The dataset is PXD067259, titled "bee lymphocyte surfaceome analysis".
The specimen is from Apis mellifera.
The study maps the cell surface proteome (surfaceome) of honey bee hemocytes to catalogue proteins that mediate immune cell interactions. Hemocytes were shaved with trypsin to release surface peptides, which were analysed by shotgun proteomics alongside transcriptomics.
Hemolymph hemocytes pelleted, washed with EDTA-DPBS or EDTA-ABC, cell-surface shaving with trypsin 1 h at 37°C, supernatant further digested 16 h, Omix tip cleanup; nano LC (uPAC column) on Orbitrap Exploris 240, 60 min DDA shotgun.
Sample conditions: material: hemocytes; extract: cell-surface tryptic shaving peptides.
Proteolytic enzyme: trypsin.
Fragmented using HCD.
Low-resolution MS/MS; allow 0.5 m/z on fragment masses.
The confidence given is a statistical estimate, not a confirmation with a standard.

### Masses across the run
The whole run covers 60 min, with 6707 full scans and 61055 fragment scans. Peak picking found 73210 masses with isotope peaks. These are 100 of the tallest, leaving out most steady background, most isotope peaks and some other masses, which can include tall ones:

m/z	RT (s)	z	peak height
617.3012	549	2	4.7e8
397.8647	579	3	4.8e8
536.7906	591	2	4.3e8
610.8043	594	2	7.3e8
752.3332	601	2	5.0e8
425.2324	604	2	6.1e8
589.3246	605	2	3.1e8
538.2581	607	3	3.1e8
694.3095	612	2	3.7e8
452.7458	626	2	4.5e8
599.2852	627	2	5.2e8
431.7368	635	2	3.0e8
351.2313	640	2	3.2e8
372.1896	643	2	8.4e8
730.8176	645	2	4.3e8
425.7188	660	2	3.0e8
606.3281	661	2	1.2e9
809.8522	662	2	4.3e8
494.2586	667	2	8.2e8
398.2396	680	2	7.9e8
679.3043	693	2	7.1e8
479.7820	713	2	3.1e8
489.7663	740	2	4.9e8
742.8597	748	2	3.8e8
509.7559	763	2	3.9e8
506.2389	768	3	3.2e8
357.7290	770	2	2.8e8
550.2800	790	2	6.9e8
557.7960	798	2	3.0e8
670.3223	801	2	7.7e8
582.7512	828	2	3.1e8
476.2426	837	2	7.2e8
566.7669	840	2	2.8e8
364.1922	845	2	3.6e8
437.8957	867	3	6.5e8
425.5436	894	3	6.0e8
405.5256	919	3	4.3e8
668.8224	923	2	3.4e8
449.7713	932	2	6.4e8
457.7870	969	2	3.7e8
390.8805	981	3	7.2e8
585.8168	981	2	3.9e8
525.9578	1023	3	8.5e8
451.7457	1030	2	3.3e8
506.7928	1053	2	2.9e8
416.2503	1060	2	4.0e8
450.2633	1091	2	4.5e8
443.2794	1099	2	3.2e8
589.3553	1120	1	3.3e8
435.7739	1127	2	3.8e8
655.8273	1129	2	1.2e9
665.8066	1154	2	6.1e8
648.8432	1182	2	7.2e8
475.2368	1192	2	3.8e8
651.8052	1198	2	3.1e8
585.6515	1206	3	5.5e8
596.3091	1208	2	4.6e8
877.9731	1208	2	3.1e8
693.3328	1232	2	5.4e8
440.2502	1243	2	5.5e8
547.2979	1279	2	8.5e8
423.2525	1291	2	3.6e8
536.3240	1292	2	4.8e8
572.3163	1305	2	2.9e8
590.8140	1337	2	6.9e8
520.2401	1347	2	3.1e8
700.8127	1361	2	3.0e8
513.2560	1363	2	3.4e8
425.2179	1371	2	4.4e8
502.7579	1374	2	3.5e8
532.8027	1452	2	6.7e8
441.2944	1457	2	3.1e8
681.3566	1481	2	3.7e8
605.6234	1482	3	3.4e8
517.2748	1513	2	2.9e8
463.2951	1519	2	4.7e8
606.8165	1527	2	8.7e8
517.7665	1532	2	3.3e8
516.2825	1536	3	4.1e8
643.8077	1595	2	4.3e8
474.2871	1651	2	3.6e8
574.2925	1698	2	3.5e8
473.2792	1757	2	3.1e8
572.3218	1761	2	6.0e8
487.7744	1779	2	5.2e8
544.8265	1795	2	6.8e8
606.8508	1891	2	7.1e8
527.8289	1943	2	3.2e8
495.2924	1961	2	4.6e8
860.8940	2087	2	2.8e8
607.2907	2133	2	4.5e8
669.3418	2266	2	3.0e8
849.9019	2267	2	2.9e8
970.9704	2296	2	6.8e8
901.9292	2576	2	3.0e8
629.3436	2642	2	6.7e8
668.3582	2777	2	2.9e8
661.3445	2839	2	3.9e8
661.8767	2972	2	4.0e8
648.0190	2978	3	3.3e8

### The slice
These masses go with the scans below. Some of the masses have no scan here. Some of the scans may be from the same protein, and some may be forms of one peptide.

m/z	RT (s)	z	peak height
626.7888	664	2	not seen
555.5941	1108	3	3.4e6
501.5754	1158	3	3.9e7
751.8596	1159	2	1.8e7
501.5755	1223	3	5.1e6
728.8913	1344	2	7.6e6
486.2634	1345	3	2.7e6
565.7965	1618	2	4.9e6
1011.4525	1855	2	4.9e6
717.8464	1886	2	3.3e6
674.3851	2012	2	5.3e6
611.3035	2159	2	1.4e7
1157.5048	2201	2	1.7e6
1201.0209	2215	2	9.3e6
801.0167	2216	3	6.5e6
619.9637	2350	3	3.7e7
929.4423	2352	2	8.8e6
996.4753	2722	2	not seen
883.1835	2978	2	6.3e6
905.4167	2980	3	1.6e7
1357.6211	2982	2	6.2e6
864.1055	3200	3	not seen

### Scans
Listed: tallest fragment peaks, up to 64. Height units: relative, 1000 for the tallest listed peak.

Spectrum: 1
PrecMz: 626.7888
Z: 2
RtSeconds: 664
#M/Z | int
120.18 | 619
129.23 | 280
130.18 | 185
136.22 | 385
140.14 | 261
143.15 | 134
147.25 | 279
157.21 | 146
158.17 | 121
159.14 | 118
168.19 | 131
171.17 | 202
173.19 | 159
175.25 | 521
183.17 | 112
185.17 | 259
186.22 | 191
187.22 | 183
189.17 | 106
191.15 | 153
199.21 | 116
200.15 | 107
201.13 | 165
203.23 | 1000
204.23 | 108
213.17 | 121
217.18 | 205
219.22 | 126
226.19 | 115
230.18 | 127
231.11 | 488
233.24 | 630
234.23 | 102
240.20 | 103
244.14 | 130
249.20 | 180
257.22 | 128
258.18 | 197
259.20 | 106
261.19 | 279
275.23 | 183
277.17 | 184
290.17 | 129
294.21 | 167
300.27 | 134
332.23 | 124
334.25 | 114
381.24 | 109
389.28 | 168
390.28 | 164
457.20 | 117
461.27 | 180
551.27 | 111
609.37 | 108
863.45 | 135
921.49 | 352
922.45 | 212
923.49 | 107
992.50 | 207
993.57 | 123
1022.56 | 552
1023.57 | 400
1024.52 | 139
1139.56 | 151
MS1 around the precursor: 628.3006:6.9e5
Marked peaks: y(1)+ +K = 147.25 | y(2)+ +Q = 275.23 | y(9)+ = 992.50 | y(10)+ +F = 1139.56 | b(2)+ +IF = 261.19 | y(1)-H2O+ = 129.23 | y(2)-H2O+ = 257.22 | y(2)-NH3+ = 258.18 | a(2)+ = 233.24 | y(3)+ or b(3)+ = 390.28 | y(4)+ or b(4)+ = 461.27 | y(8)+ or b(8)+ = 863.45 | F immonium = 120.18 | y(9)+ M+1 = 993.57
Peptide: IFEADTDADQK 99%
From: Reticulocalbin-3 (411647, A0A7M7R8D8)

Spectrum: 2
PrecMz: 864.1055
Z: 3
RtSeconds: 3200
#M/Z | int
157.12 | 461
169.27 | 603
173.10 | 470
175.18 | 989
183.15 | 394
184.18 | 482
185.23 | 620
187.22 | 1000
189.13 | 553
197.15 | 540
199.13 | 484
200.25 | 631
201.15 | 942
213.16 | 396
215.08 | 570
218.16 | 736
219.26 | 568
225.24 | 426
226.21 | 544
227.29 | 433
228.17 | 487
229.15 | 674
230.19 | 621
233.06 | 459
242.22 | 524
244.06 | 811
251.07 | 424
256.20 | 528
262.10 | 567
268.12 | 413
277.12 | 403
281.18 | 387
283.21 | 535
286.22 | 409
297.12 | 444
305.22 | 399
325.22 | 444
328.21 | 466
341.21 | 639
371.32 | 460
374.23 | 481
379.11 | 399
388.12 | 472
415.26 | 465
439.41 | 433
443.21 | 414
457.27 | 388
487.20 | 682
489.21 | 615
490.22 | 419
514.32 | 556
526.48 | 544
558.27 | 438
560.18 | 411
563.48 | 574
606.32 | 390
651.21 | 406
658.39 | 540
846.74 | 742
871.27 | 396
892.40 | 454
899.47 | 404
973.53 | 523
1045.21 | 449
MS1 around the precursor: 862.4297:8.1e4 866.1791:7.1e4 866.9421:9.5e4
Marked peaks: nothing assigned
Peptide: no peptide assigned

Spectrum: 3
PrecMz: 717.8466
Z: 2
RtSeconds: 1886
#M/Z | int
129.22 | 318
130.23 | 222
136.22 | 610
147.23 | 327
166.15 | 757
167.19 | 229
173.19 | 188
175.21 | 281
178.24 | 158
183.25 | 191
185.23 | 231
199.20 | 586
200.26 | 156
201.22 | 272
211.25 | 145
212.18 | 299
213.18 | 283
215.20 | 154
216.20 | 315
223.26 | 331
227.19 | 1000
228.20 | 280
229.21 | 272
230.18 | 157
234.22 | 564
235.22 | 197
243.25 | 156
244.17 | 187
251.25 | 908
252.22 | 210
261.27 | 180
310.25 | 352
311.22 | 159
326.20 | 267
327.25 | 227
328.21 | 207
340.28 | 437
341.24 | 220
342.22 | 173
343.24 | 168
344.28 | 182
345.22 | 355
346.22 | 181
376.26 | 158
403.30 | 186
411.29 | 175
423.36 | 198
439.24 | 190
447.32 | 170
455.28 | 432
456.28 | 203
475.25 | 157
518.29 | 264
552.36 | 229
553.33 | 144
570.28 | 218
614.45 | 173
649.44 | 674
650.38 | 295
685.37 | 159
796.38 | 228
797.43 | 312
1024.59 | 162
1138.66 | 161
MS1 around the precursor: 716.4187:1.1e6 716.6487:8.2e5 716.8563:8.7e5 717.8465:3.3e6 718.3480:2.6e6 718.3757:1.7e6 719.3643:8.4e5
Marked peaks: y(1)+ +R = 175.21 | y(3)+ +LD = 403.30 | y(4)+ +D = 518.29 | y(6)+ +YD = 796.38 | y(7)++ +I = 455.28 | b(2)+ +LS = 201.22 | b(2)-H2O+ = 183.25 | a(2)+ = 173.19 | Y immonium = 136.22
Peptide: LSPNNIYDDLDR 90%
From: Heparan-alpha-glucosaminide N-acetyltransferase isoform X1 (551314, A0A7M7R9F8)

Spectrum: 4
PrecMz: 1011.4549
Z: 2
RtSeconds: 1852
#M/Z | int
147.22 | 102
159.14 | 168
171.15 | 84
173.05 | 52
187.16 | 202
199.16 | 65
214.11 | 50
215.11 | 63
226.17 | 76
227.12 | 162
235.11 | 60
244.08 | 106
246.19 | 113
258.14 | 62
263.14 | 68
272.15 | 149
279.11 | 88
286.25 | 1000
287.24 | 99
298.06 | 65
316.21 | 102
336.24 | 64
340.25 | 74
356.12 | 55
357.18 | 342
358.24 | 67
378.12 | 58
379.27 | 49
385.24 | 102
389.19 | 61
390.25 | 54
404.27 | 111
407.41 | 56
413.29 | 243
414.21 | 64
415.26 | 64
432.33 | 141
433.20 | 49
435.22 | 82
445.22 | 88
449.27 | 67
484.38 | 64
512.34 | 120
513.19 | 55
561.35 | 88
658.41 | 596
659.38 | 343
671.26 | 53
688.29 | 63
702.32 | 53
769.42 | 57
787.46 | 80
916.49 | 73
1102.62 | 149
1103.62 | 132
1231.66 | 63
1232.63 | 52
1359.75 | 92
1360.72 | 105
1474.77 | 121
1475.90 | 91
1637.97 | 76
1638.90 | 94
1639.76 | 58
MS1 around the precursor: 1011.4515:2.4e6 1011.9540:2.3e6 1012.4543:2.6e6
Marked peaks: y(1)+ +K = 147.22 | y(2)+ +V = 246.19 | y(3)+ +W = 432.33 | y(4)+ +E = 561.35 | y(5)+ +P = 658.41 | y(6)+ +E = 787.46 | y(7)+ +E = 916.49 | y(9)+ +GE = 1102.62 | y(10)+ +E = 1231.66 | y(12)+ +GA = 1359.75 | y(13)+ +D = 1474.77 | b(2)+ +IG = 171.15 | b(3)+ +D = 286.25 | b(4)+ +V = 385.24 | y(6)-H2O+ = 769.42 | b(7)-H2O+ = 702.32 | a(3)+ = 258.14 | a(4)+ = 357.18 | W immonium = 159.14 | y(3)+ M+1 = 433.20 | y(9)+ M+1 = 1103.62 | y(10)+ M+1 = 1232.63 | y(13)+ M+1 = 1475.90
Peptide: IGDVYDGAEGEEEPEWVK 99%
From: Reticulocalbin-3 (411647, A0A7M7R8D8)

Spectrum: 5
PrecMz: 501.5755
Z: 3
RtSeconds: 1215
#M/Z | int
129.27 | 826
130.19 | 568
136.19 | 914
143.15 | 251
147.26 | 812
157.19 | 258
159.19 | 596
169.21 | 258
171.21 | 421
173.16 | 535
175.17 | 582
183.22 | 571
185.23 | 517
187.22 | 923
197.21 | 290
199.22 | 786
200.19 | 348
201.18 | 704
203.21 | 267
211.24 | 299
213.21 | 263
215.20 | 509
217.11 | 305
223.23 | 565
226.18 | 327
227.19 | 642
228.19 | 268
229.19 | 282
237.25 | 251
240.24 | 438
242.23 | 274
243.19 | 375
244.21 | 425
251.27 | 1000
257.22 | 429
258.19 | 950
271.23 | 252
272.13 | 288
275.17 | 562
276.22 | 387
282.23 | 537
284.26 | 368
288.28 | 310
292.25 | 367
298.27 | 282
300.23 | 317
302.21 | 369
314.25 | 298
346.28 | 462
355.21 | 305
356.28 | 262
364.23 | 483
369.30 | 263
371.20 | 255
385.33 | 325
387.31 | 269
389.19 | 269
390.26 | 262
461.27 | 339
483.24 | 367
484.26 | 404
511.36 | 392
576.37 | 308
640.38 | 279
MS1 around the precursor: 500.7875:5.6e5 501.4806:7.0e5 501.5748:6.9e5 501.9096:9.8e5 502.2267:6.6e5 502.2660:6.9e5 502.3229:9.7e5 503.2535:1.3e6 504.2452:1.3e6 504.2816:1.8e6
Relative to scan 1, the neutral mass is about 250.14 Da heavier. Shared peaks include that scan's y(1)+ and y(2)+. Shifted by that mass: scan 1's b(2)+ to 511.36 (b(4)+ here).
Marked peaks: y(1)+ +K = 147.26 | y(2)+ +Q = 275.17 | y(4)+ +AD = 461.27 | y(5)+ +D = 576.37 | b(2)+ +HL = 251.27 | b(3)+ +I = 364.23 | b(4)+ +F = 511.36 | b(5)+ +E = 640.38 | a(2)+ = 223.23
Peptide: HLIFEADTDADQK 99%
From: Reticulocalbin-3 (411647, A0A7M7R8D8)

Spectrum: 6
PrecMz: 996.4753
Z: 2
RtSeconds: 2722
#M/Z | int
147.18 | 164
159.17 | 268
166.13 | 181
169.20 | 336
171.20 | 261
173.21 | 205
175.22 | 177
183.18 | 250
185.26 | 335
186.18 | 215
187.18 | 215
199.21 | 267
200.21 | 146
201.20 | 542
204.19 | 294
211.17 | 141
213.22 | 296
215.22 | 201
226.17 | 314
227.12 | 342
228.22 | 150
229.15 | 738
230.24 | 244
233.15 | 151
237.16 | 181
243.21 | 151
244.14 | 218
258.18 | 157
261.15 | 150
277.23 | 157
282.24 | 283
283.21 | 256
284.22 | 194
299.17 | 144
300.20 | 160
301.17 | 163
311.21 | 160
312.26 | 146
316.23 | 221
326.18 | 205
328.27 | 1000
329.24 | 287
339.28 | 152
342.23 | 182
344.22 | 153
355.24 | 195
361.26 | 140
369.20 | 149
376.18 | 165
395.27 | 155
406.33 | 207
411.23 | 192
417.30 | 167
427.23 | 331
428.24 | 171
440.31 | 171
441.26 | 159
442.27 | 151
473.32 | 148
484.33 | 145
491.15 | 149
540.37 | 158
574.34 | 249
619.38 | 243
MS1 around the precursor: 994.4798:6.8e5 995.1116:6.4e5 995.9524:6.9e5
Marked peaks: y(1)+ +K = 147.18 | y(2)+ +G = 204.19 | y(4)+ +GD = 376.18 | y(6)+ +KD = 619.38 | b(2)+ +DI = 229.15 | b(3)+ +V = 328.27 | b(4)+ +V = 427.23 | b(5)+ +L = 540.37 | y(3)-H2O+ = 301.17 | b(2)-H2O+ = 211.17 | a(2)+ = 201.20 | a(3)+ = 300.20
Peptide: DIVVLETMEDIDKDGDGK 99%
From: Reticulocalbin-3 (411647, A0A7M7R8D8)

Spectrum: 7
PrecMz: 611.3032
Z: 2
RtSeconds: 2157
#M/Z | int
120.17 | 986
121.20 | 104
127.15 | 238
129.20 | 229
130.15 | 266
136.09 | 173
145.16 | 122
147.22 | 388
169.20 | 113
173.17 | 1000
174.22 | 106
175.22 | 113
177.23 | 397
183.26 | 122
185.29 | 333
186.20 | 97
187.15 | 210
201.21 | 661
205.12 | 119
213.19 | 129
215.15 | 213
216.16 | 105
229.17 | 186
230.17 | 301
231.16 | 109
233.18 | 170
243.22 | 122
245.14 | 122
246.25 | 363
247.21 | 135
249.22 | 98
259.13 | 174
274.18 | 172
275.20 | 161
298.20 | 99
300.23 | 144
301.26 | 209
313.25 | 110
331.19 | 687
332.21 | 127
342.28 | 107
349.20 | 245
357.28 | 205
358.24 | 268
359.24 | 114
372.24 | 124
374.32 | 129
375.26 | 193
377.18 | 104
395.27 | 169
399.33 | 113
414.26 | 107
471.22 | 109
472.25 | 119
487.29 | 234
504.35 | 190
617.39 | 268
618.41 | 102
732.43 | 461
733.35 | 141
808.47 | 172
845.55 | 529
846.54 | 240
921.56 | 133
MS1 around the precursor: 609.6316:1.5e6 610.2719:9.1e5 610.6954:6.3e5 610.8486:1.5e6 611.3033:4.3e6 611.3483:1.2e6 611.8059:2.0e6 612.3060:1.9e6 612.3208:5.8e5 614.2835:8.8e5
Marked peaks: y(1)+ +K = 147.22 | y(2)+ +V = 246.25 | y(3)+ +E = 375.26 | y(4)+ +E = 504.35 | y(5)+ +L = 617.39 | y(6)+ +D = 732.43 | y(7)+ +L = 845.55 | b(2)+ +GD = 173.17 | b(3)+ +G = 230.17 | b(4)+ +F = 377.18 | y(1)-H2O+ = 129.20 | y(1)-NH3+ = 130.15 | y(3)-H2O+ = 357.28 | y(4)-NH3+ = 487.29 | b(5)-H2O+ = 472.25 | a(2)+ = 145.16 | a(4)+ = 349.20 | F immonium = 120.17 | y(5)+ M+1 = 618.41 | y(6)+ M+1 = 733.35 | y(7)+ M+1 = 846.54
Peptide: GDGFLDLEEVK 99%
From: Reticulocalbin-3 (411647, A0A7M7R8D8)

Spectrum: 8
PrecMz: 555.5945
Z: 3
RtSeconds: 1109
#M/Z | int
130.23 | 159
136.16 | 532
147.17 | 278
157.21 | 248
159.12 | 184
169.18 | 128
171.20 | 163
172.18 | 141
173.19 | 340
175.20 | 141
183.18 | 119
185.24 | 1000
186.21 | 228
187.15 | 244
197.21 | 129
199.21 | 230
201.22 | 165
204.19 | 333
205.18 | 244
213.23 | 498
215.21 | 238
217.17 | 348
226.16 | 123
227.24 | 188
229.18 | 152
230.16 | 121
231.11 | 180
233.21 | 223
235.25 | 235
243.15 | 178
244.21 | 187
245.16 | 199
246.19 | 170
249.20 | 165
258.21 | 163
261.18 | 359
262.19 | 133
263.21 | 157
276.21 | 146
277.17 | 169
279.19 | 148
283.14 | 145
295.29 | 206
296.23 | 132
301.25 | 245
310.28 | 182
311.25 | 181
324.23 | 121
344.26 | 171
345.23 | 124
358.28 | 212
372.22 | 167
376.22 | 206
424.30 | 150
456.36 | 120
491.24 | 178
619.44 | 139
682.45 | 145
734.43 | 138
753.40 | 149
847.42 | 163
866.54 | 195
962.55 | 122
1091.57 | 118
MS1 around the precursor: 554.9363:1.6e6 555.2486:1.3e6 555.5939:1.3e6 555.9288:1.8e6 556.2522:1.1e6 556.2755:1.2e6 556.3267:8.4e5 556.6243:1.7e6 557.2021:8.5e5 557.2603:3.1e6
Compared with scan 6, the neutral mass is about 327.17 Da lighter. Recurring here: scan 6's y(1)+, y(2)+, y(4)+ and y(6)+. Shifted by that mass: that scan's b(5)+ to 213.23 (b(2)+ here).
Marked peaks: y(1)+ +K = 147.17 | y(2)+ +G = 204.19 | y(4)+ +GD = 376.22 | y(5)+ +D = 491.24 | y(6)+ +K = 619.44 | y(6)++ = 310.28 | y(7)+ +D = 734.43 | y(8)+ +I = 847.42 | y(8)++ = 424.30 | y(9)+ +D = 962.55 | y(10)+ +E = 1091.57 | b(2)+ +VL = 213.23 | y(2)-NH3+ = 187.15 | b(3)-H2O+ = 324.23 | a(2)+ = 185.24
Peptide: VLETMEDIDKDGDGK 99%
From: Reticulocalbin-3 (411647, A0A7M7R8D8)

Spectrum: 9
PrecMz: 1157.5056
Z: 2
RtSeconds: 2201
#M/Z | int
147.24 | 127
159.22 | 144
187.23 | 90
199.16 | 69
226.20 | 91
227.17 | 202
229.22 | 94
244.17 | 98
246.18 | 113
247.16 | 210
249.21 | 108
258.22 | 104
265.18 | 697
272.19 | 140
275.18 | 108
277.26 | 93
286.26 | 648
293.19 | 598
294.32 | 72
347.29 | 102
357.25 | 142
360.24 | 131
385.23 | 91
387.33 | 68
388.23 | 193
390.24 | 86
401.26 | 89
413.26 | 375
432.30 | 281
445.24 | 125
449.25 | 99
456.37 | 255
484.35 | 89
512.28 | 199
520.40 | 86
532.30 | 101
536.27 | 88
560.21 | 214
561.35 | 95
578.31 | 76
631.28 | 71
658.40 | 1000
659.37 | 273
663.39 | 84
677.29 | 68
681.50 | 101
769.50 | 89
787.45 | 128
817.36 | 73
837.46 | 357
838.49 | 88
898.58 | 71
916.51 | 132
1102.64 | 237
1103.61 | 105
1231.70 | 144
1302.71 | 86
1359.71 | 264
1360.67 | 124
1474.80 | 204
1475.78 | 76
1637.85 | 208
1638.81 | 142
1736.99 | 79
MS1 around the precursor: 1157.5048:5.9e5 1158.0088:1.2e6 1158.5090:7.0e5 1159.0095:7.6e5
Relative to scan 4, the neutral mass is about 292.10 Da heavier. Shared peaks include scan 4's y(3)+, y(5)+, y(6)+, y(7)+, y(9)+, y(10)+, y(12)+ and y(13)+. Shifted by that mass: scan 4's b(3)+ to 578.31 (b(5)+ here), b(4)+ to 677.29 (b(6)+ here).
Marked peaks: y(1)+ +K = 147.24 | y(2)+ +V = 246.18 | y(3)+ +W = 432.30 | y(5)+ +PE = 658.40 | y(6)+ +E = 787.45 | y(7)+ +E = 916.51 | y(9)+ +GE = 1102.64 | y(10)+ +E = 1231.70 | y(11)+ +A = 1302.71 | y(12)+ +G = 1359.71 | y(13)+ +D = 1474.80 | y(14)+ +Y = 1637.85 | y(15)+ +V = 1736.99 | b(2)+ +EY = 293.19 | b(5)+ +IGD = 578.31 | b(6)+ +V = 677.29 | y(2)-NH3+ = 229.22 | y(6)-H2O+ = 769.50 | y(7)-H2O+ = 898.58 | b(2)-H2O+ = 275.18 | b(3)-H2O+ = 388.23 | b(4)-H2O+ = 445.24 | b(5)-H2O+ = 560.21 | a(2)+ = 265.18 | W immonium = 159.22 | y(9)+ M+1 = 1103.61 | y(12)+ M+1 = 1360.67 | y(13)+ M+1 = 1475.78
Peptide: EYIGDVYDGAEGEEEPEWVK 99%
From: Reticulocalbin-3 (411647, A0A7M7R8D8)

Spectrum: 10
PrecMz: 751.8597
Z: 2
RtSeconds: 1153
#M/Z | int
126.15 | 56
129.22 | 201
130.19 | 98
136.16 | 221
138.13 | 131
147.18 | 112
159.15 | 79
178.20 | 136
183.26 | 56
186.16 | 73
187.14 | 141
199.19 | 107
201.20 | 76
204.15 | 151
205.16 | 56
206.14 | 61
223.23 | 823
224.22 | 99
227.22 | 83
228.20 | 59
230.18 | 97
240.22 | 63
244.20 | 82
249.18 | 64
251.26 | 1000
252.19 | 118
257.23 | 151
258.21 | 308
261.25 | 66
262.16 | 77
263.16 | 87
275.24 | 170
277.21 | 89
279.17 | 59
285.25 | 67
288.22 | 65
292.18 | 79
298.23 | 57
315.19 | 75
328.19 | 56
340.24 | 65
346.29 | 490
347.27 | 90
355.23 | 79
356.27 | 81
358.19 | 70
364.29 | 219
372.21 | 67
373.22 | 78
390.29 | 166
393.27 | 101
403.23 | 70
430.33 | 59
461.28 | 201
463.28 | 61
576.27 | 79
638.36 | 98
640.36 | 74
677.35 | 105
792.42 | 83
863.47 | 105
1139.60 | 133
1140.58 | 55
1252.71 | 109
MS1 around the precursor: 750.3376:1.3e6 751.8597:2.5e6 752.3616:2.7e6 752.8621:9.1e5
The same neutral mass as scan 5, in a different charge state. The peaks in common include that scan's b(2)+, b(3)+, b(5)+, y(1)+, y(2)+, y(4)+ and y(5)+.
Marked peaks: y(1)+ +K = 147.18 | y(2)+ +Q = 275.24 | y(3)+ +D = 390.29 | y(4)+ +A = 461.28 | y(5)+ +D = 576.27 | y(6)+ +T = 677.35 | y(7)+ +D = 792.42 | y(8)+ +A = 863.47 | y(10)+ +FE = 1139.60 | y(11)+ +I = 1252.71 | b(2)+ +HL = 251.26 | b(3)+ +I = 364.29 | b(5)+ +FE = 640.36 | b(6)++ +A = 356.27 | y(1)-H2O+ = 129.22 | y(2)-H2O+ = 257.23 | y(2)-NH3+ = 258.21 | y(3)-H2O+ = 372.21 | y(3)-NH3+ = 373.22 | b(3)-H2O+ = 346.29 | a(2)+ = 223.23 | y(10)+ M+1 = 1140.58
Peptide: HLIFEADTDADQK 99%
From: Reticulocalbin-3 (411647, A0A7M7R8D8)

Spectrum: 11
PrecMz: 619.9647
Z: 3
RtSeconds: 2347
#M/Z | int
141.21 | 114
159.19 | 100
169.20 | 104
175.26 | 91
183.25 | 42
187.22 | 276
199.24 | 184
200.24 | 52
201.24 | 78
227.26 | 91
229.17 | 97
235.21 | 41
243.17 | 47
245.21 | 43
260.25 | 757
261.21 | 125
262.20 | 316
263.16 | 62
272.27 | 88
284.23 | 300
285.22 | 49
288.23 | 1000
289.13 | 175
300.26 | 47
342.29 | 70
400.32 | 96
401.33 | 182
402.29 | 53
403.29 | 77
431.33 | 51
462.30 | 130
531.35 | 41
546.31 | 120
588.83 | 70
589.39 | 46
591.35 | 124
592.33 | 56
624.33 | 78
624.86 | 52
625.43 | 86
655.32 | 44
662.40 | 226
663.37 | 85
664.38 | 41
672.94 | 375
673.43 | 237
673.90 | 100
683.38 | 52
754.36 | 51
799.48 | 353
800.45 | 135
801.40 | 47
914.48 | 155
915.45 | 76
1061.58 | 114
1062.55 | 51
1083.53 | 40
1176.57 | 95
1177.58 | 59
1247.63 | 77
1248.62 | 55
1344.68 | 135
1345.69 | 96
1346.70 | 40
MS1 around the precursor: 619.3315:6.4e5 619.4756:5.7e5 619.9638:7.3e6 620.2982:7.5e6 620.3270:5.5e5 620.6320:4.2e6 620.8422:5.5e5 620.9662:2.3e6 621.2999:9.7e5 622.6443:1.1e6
Marked peaks: y(1)+ +R = 175.26 | y(2)+ +S = 262.20 | y(4)+ +AE = 462.30 | y(5)+ +E = 591.35 | y(6)+ +A = 662.40 | y(7)+ +H = 799.48 | y(7)++ = 400.32 | y(8)+ +D = 914.48 | y(9)+ +F = 1061.58 | y(9)++ = 531.35 | y(10)+ +D = 1176.57 | y(10)++ = 588.83 | y(11)+ +A = 1247.63 | y(11)++ = 624.33 | y(12)+ +P = 1344.68 | y(12)++ = 672.94 | b(2)+ +TW = 288.23 | b(3)+ +I = 401.33 | y(2)-NH3+ = 245.21 | b(11)-H2O++ = 625.43 | a(2)+ = 260.25 | W immonium = 159.19 | b(3)+ M+1 = 402.29 | y(5)+ M+1 = 592.33 | y(6)+ M+1 = 663.37 | y(7)+ M+1 = 800.45 | y(8)+ M+1 = 915.45 | y(9)+ M+1 = 1062.55 | y(10)+ M+1 = 1177.58 | y(11)+ M+1 = 1248.62 | y(12)+ M+1 = 1345.69
Peptide: TWIIPADFDHAEAESR 99%
From: Reticulocalbin-3 (411647, A0A7M7R8D8)

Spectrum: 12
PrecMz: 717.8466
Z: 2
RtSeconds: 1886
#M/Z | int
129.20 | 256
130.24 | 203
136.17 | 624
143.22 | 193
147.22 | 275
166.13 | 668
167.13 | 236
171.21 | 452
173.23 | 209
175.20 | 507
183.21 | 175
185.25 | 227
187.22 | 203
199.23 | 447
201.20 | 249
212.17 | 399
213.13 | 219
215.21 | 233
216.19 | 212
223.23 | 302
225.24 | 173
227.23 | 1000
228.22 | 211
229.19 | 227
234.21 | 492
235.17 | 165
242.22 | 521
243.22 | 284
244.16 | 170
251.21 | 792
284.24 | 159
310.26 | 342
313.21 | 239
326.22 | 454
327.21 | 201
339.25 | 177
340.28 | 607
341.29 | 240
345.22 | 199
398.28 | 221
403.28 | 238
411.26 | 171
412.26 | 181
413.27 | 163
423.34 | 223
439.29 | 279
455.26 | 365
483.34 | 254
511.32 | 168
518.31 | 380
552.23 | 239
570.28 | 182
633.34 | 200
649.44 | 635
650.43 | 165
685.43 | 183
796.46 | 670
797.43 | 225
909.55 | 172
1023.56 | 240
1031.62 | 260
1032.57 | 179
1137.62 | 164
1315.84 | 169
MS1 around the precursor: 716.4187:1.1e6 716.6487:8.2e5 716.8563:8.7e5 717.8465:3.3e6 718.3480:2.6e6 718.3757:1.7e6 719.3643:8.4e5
Same precursor as scan 3 and at about the same time. Shared peaks include that scan's b(2)+, y(1)+, y(3)+, y(4)+, y(6)+ and y(7)++.
Marked peaks: y(1)+ +R = 175.20 | y(3)+ +LD = 403.28 | y(4)+ +D = 518.31 | y(5)+ +D = 633.34 | y(6)+ +Y = 796.46 | y(7)+ +I = 909.55 | y(7)++ = 455.26 | y(8)+ +N = 1023.56 | y(9)+ +N = 1137.62 | b(2)+ +LS = 201.20 | b(4)+ +PN = 412.26 | b(2)-H2O+ = 183.21 | a(2)+ = 173.23 | Y immonium = 136.17 | y(6)+ M+1 = 797.43
Peptide: LSPNNIYDDLDR 99%
From: Heparan-alpha-glucosaminide N-acetyltransferase isoform X1 (551314, A0A7M7R9F8)

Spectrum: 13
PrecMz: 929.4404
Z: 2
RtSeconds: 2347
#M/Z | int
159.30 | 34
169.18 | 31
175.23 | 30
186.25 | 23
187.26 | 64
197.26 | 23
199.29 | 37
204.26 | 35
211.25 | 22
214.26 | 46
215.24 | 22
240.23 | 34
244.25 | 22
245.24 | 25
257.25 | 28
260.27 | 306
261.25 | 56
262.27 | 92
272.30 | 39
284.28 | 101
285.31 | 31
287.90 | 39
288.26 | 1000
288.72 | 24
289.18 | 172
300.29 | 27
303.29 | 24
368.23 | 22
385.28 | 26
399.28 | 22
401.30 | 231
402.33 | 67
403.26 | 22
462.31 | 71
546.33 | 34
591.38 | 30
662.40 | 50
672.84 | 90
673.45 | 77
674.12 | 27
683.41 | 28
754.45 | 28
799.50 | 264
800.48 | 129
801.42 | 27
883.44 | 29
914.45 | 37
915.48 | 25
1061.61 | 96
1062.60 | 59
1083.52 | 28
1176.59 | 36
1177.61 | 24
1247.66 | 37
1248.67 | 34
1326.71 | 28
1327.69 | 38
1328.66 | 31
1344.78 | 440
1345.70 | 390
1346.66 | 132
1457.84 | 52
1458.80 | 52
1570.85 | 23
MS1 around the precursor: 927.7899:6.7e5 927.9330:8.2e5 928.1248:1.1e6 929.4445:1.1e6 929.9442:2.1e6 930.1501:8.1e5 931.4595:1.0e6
Same neutral mass as scan 11, at another charge and at about the same time. Shared peaks include that scan's y(6)+, y(7)+, y(8)+, y(9)+, y(10)+, y(11)+, y(12)+ and y(12)++.
Marked peaks: y(1)+ +R = 175.23 | y(2)+ +S = 262.27 | y(4)+ +AE = 462.31 | y(5)+ +E = 591.38 | y(6)+ +A = 662.40 | y(7)+ +H = 799.50 | y(8)+ +D = 914.45 | y(9)+ +F = 1061.61 | y(10)+ +D = 1176.59 | y(11)+ +A = 1247.66 | y(12)+ +P = 1344.78 | y(12)++ = 672.84 | y(13)+ +I = 1457.84 | y(14)+ +I = 1570.85 | b(2)+ +TW = 288.26 | b(3)+ +I = 401.30 | y(2)-H2O+ = 244.25 | y(2)-NH3+ = 245.24 | y(12)-H2O+ = 1326.71 | y(12)-NH3+ = 1327.69 | a(2)+ = 260.27 | W immonium = 159.30 | b(3)+ M+1 = 402.33 | y(7)+ M+1 = 800.48 | y(8)+ M+1 = 915.48 | y(9)+ M+1 = 1062.60 | y(10)+ M+1 = 1177.61 | y(11)+ M+1 = 1248.67 | y(12)-NH3+ M+1 = 1328.66 | y(12)+ M+1 = 1345.70 | y(13)+ M+1 = 1458.80
Peptide: TWIIPADFDHAEAESR 99%
From: Reticulocalbin-3 (411647, A0A7M7R8D8)

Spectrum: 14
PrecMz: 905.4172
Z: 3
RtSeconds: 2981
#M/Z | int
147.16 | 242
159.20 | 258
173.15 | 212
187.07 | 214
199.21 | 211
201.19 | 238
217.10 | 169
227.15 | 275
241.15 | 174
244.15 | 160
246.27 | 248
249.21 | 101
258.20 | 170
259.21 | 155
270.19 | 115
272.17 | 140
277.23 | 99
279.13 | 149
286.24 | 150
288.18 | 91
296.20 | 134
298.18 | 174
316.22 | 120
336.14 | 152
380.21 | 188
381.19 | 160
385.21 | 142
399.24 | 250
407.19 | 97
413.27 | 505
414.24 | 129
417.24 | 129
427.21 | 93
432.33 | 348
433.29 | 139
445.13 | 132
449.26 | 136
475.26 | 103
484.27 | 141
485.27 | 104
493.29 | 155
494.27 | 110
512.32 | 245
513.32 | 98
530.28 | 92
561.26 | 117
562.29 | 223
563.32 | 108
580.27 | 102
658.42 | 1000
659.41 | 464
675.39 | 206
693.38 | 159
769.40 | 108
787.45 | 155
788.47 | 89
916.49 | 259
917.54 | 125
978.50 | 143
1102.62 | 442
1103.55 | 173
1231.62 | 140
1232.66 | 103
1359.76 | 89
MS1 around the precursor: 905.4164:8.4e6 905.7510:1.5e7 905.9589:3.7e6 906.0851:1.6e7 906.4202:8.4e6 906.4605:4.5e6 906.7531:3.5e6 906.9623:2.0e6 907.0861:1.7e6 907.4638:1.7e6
Compared with scan 9, this peptide measures about 400.23 Da heavier. Shared peaks include that scan's y(2)+, y(3)+, y(5)+, y(6)+, y(7)+, y(9)+, y(10)+ and y(12)+. Moved by the same mass: scan 9's b(2)+ to 693.38 (b(6)+ here), b(5)+ to 978.50 (b(9)+ here).
Marked peaks: y(1)+ +K = 147.16 | y(2)+ +V = 246.27 | y(3)+ +W = 432.33 | y(4)+ +E = 561.26 | y(5)+ +P = 658.42 | y(6)+ +E = 787.45 | y(7)+ +E = 916.49 | y(9)+ +GE = 1102.62 | y(10)+ +E = 1231.62 | y(12)+ +GA = 1359.76 | b(2)+ +IS = 201.19 | b(5)+ +LSE = 530.28 | b(6)+ +Y = 693.38 | b(9)+ +IGD = 978.50 | y(6)-H2O+ = 769.40 | b(3)-H2O+ = 296.20 | b(5)-H2O+ = 512.32 | b(6)-H2O+ = 675.39 | a(2)+ = 173.15 | a(3)+ = 286.24 | W immonium = 159.20 | y(3)+ M+1 = 433.29 | b(5)-H2O+ M+1 = 513.32 | y(5)+ M+1 = 659.41 | y(7)+ M+1 = 917.54 | y(9)+ M+1 = 1103.55 | y(10)+ M+1 = 1232.66
Peptide: ISLSEYIGDVYDGAEGEEEPEWVK 99%
From: Reticulocalbin-3 (411647, A0A7M7R8D8)

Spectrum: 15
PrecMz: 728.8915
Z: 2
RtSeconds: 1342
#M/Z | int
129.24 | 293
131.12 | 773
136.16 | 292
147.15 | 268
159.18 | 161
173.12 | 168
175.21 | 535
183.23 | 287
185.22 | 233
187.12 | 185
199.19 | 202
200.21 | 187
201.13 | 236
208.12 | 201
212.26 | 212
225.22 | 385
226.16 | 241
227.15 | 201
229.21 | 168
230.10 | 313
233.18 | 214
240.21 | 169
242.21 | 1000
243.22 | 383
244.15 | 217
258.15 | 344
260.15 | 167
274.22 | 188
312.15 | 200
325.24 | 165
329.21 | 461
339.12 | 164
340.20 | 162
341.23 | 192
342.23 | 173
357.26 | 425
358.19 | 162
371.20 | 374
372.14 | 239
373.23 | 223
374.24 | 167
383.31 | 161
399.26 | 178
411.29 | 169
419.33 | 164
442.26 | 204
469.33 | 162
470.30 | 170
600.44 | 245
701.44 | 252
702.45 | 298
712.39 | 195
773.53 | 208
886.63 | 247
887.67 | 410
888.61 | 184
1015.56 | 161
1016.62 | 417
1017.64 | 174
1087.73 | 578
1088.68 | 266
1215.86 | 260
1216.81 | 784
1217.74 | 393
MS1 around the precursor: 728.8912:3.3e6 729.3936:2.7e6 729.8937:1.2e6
Marked peaks: y(1)+ +R = 175.21 | y(2)+ +V = 274.22 | y(5)+ +NLV = 600.44 | y(6)+ +T = 701.44 | y(8)+ +NA = 886.63 | y(9)+ +E = 1015.56 | b(2)+ +LQ = 242.21 | b(3)+ +E = 371.20 | b(4)+ +A = 442.26 | y(4)-NH3+ = 469.33 | b(2)-NH3+ = 225.22
Peptide: LQEAENATNLVVR 99%
From: Heparan-alpha-glucosaminide N-acetyltransferase isoform X1 (551314, A0A7M7R9F8)

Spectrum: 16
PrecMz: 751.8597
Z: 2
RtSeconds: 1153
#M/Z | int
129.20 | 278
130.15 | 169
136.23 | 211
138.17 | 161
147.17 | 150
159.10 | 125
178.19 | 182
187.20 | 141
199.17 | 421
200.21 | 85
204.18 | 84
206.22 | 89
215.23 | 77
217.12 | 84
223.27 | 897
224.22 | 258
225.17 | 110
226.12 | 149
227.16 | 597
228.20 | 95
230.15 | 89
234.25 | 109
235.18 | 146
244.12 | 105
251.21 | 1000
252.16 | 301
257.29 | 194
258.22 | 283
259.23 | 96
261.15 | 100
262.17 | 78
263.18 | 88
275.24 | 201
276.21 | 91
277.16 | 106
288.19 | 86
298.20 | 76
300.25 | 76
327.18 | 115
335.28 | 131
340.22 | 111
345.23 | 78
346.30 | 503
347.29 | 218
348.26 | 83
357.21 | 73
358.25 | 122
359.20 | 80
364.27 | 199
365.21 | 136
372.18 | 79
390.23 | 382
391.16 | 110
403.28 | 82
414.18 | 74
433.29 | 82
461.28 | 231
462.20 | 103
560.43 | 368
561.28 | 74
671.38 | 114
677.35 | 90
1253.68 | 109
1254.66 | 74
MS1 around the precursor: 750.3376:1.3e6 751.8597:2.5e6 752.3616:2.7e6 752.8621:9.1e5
Same precursor as scan 10 and at about the same time. Recurring here: that scan's b(2)+, b(3)+, y(1)+, y(2)+, y(3)+, y(4)+ and y(6)+.
Marked peaks: y(1)+ +K = 147.17 | y(2)+ +Q = 275.24 | y(3)+ +D = 390.23 | y(4)+ +A = 461.28 | y(6)+ +TD = 677.35 | b(2)+ +HL = 251.21 | b(3)+ +I = 364.27 | y(2)-H2O+ = 257.29 | y(2)-NH3+ = 258.22 | y(3)-H2O+ = 372.18 | b(3)-H2O+ = 346.30 | a(2)+ = 223.27 | y(3)+ M+1 = 391.16
Peptide: HLIFEADTDADQK 99%
From: Reticulocalbin-3 (411647, A0A7M7R8D8)

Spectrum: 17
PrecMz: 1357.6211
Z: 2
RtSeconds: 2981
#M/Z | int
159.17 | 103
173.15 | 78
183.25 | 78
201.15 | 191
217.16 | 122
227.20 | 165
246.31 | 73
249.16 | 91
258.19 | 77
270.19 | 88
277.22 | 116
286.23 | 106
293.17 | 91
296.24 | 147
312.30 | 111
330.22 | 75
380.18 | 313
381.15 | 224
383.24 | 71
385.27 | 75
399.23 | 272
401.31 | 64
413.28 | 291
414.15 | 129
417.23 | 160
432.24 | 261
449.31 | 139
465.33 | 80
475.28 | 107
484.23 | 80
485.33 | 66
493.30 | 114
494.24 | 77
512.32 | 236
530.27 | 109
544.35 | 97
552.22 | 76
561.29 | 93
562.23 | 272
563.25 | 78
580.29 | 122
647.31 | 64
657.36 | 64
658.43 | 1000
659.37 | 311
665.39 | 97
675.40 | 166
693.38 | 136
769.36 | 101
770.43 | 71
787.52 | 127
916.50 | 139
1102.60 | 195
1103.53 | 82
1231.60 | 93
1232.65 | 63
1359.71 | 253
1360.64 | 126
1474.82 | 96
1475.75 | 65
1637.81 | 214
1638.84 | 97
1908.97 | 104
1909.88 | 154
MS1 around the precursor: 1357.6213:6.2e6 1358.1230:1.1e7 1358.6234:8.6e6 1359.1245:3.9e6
Same neutral mass as scan 14, at another charge and at about the same time. Shared peaks include scan 14's y(3)+, y(4)+, y(5)+, y(6)+, y(7)+, y(9)+, y(10)+ and y(12)+.
Marked peaks: y(2)+ +VK = 246.31 | y(3)+ +W = 432.24 | y(4)+ +E = 561.29 | y(5)+ +P = 658.43 | y(6)+ +E = 787.52 | y(7)+ +E = 916.50 | y(9)+ +GE = 1102.60 | y(10)+ +E = 1231.60 | y(12)+ +GA = 1359.71 | y(13)+ +D = 1474.82 | y(14)+ +Y = 1637.81 | y(17)+ +GDV = 1908.97 | b(2)+ +IS = 201.15 | b(4)+ +LS = 401.31 | b(5)+ +E = 530.27 | b(6)+ +Y = 693.38 | y(4)-NH3+ = 544.35 | y(6)-H2O+ = 769.36 | b(2)-H2O+ = 183.25 | b(3)-H2O+ = 296.24 | b(4)-H2O+ = 383.24 | b(5)-H2O+ = 512.32 | b(6)-H2O+ = 675.40 | b(18)-H2O+ = 1909.88 | a(2)+ = 173.15 | a(3)+ = 286.23 | a(6)+ = 665.39 | W immonium = 159.17 | y(5)+ M+1 = 659.37 | y(9)+ M+1 = 1103.53 | y(10)+ M+1 = 1232.65 | y(12)+ M+1 = 1360.64 | y(13)+ M+1 = 1475.75 | y(14)+ M+1 = 1638.84
Peptide: ISLSEYIGDVYDGAEGEEEPEWVK 99%
From: Reticulocalbin-3 (411647, A0A7M7R8D8)

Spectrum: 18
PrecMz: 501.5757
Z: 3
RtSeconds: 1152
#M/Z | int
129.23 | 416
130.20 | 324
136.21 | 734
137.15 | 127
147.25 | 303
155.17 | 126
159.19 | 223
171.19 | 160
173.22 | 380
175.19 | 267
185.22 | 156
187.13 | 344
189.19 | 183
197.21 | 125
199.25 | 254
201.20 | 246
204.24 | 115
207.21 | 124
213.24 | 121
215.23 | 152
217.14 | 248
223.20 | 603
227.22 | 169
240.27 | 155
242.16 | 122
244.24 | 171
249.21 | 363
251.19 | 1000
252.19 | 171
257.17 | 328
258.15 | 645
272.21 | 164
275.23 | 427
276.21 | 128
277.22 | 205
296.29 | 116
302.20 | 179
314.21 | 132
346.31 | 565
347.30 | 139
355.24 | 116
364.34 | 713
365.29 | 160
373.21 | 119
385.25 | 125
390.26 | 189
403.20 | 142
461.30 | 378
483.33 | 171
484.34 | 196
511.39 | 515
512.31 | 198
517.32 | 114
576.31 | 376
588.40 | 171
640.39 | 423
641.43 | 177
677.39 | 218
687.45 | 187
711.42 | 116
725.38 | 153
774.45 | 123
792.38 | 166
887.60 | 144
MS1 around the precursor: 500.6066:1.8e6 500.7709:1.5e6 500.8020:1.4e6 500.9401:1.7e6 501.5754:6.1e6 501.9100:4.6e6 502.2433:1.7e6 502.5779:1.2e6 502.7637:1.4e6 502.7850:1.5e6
Same neutral mass as scan 10, at another charge and at about the same time. The peaks in common include that scan's b(5)+, y(1)+, y(2)+, y(3)+, y(4)+, y(5)+, y(6)+ and y(7)+.
Marked peaks: y(1)+ +K = 147.25 | y(2)+ +Q = 275.23 | y(3)+ +D = 390.26 | y(4)+ +A = 461.30 | y(5)+ +D = 576.31 | y(6)+ +T = 677.39 | y(7)+ +D = 792.38 | b(2)+ +HL = 251.19 | b(3)+ +I = 364.34 | b(4)+ +F = 511.39 | b(5)+ +E = 640.39 | b(6)+ +A = 711.42 | y(1)-H2O+ = 129.23 | y(2)-H2O+ = 257.17 | y(3)-NH3+ = 373.21 | b(3)-H2O+ = 346.31 | a(2)+ = 223.20 | a(4)+ = 483.33 | b(3)+ M+1 = 365.29 | b(4)+ M+1 = 512.31 | b(5)+ M+1 = 641.43
Peptide: HLIFEADTDADQK 99%
From: Reticulocalbin-3 (411647, A0A7M7R8D8)

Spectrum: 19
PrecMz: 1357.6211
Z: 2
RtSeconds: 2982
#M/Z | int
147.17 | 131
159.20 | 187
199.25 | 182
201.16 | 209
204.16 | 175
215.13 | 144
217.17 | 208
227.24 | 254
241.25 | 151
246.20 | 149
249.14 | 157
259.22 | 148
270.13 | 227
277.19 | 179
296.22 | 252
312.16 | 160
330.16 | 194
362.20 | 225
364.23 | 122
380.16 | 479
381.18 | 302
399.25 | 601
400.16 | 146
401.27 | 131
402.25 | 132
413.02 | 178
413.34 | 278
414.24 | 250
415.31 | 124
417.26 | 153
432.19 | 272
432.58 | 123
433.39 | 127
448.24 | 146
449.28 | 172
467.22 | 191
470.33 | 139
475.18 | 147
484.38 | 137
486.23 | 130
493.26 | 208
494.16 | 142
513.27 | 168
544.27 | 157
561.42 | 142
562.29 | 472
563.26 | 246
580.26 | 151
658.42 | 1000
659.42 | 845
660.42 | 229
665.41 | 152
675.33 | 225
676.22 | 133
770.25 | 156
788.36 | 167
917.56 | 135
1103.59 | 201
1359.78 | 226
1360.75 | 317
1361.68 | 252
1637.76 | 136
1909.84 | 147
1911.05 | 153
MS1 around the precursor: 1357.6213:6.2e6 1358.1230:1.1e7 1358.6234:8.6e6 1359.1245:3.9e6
Same precursor as scan 17 and at about the same time. The peaks in common include scan 17's b(2)+, y(2)+, y(3)+, y(4)+, y(5)+, y(12)+ and y(14)+.
Marked peaks: y(1)+ +K = 147.17 | y(2)+ +V = 246.20 | y(3)+ +W = 432.19 | y(4)+ +E = 561.42 | y(5)+ +P = 658.42 | y(12)+ = 1359.78 | y(14)+ +YD = 1637.76 | b(2)+ +IS = 201.16 | y(4)-NH3+ = 544.27 | y(16)-H2O++ = 917.56 | b(3)-H2O+ = 296.22 | b(6)-H2O+ = 675.33 | b(7)-H2O+ = 788.36 | b(18)-H2O+ = 1909.84 | a(6)+ = 665.41 | W immonium = 159.20
Peptide: ISLSEYIGDVYDGAEGEEEPEWVK 90%
From: Reticulocalbin-3 (411647, A0A7M7R8D8)

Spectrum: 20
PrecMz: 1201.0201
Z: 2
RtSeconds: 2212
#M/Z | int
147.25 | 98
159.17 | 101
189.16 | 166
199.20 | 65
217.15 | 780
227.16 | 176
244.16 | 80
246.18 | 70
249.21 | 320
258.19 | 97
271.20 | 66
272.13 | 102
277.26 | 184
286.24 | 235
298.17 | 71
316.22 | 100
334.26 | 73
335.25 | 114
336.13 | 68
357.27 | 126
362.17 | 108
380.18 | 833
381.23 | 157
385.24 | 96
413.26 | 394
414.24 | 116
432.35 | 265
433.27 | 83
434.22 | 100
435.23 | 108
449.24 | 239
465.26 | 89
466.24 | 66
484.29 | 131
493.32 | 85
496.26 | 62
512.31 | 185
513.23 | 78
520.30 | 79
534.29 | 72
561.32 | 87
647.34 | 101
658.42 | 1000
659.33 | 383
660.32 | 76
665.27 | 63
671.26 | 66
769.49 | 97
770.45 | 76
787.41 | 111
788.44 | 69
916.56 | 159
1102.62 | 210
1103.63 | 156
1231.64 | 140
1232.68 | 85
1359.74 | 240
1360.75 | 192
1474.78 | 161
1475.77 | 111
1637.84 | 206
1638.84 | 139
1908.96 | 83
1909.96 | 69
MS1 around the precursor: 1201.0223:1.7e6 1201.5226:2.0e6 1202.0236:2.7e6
Compared with scan 9, this peptide measures about 87.03 Da heavier. The peaks in common include that scan's y(5)+, y(6)+, y(7)+, y(9)+, y(10)+, y(12)+, y(13)+ and y(14)+. Moved by the same mass: that scan's b(2)+ to 380.18 (b(3)+ here), b(5)+ to 665.27 (b(6)+ here).
Marked peaks: y(1)+ +K = 147.25 | y(2)+ +V = 246.18 | y(3)+ +W = 432.35 | y(4)+ +E = 561.32 | y(5)+ +P = 658.42 | y(6)+ +E = 787.41 | y(7)+ +E = 916.56 | y(9)+ +GE = 1102.62 | y(10)+ +E = 1231.64 | y(12)+ +GA = 1359.74 | y(13)+ +D = 1474.78 | y(14)+ +Y = 1637.84 | y(17)+ +GDV = 1908.96 | b(2)+ +SE = 217.15 | b(3)+ +Y = 380.18 | b(4)+ +I = 493.32 | b(6)+ +GD = 665.27 | y(6)-H2O+ = 769.49 | y(12)-H2O++ = 671.26 | b(2)-H2O+ = 199.20 | b(3)-H2O+ = 362.17 | b(6)-H2O+ = 647.34 | a(2)+ = 189.16 | a(4)+ = 465.26 | W immonium = 159.17 | b(3)+ M+1 = 381.23 | y(3)+ M+1 = 433.27 | y(5)+ M+1 = 659.33 | y(6)+ M+1 = 788.44 | y(9)+ M+1 = 1103.63 | y(10)+ M+1 = 1232.68 | y(12)+ M+1 = 1360.75 | y(13)+ M+1 = 1475.77 | y(14)+ M+1 = 1638.84 | y(17)+ M+1 = 1909.96
Peptide: SEYIGDVYDGAEGEEEPEWVK 99%
From: Reticulocalbin-3 (411647, A0A7M7R8D8)

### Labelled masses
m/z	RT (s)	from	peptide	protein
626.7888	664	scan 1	IFEADTDADQK	Reticulocalbin-3 (A0A7M7R8D8)
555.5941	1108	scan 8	VLETMEDIDKDGDGK	Reticulocalbin-3 (A0A7M7R8D8)
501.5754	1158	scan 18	HLIFEADTDADQK	Reticulocalbin-3 (A0A7M7R8D8)
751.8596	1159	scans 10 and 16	HLIFEADTDADQK	Reticulocalbin-3 (A0A7M7R8D8)
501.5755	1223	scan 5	HLIFEADTDADQK	Reticulocalbin-3 (A0A7M7R8D8)
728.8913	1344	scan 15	LQEAENATNLVVR	Heparan-alpha-glucosaminide N-acetyltransferase isoform X1 (A0A7M7R9F8)
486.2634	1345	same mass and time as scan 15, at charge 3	LQEAENATNLVVR	Heparan-alpha-glucosaminide N-acetyltransferase isoform X1 (A0A7M7R9F8)
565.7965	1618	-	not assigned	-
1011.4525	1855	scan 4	IGDVYDGAEGEEEPEWVK	Reticulocalbin-3 (A0A7M7R8D8)
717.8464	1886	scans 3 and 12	LSPNNIYDDLDR	Heparan-alpha-glucosaminide N-acetyltransferase isoform X1 (A0A7M7R9F8)
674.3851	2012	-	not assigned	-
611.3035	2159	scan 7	GDGFLDLEEVK	Reticulocalbin-3 (A0A7M7R8D8)
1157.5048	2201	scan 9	EYIGDVYDGAEGEEEPEWVK	Reticulocalbin-3 (A0A7M7R8D8)
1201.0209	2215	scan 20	SEYIGDVYDGAEGEEEPEWVK	Reticulocalbin-3 (A0A7M7R8D8)
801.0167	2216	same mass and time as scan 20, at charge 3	SEYIGDVYDGAEGEEEPEWVK	Reticulocalbin-3 (A0A7M7R8D8)
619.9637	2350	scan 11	TWIIPADFDHAEAESR	Reticulocalbin-3 (A0A7M7R8D8)
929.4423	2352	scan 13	TWIIPADFDHAEAESR	Reticulocalbin-3 (A0A7M7R8D8)
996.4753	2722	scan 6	DIVVLETMEDIDKDGDGK	Reticulocalbin-3 (A0A7M7R8D8)
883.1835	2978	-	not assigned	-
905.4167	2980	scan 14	ISLSEYIGDVYDGAEGEEEPEWVK	Reticulocalbin-3 (A0A7M7R8D8)
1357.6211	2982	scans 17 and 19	ISLSEYIGDVYDGAEGEEEPEWVK	Reticulocalbin-3 (A0A7M7R8D8)
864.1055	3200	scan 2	not assigned	-

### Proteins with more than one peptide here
- Scans 1, 4, 5, 6, 7, 8, 9, 10, 11, 13, 14, 16, 17, 18, 19 and 20: 10 peptides of Reticulocalbin-3 (411647, A0A7M7R8D8). These scans cover residues 199-240 and 254-293 of its 324 residues.
- Scans 3, 12 and 15: 2 peptides of Heparan-alpha-glucosaminide N-acetyltransferase isoform X1 (551314, A0A7M7R9F8). These scans cover residues 151-175 of its 572 residues.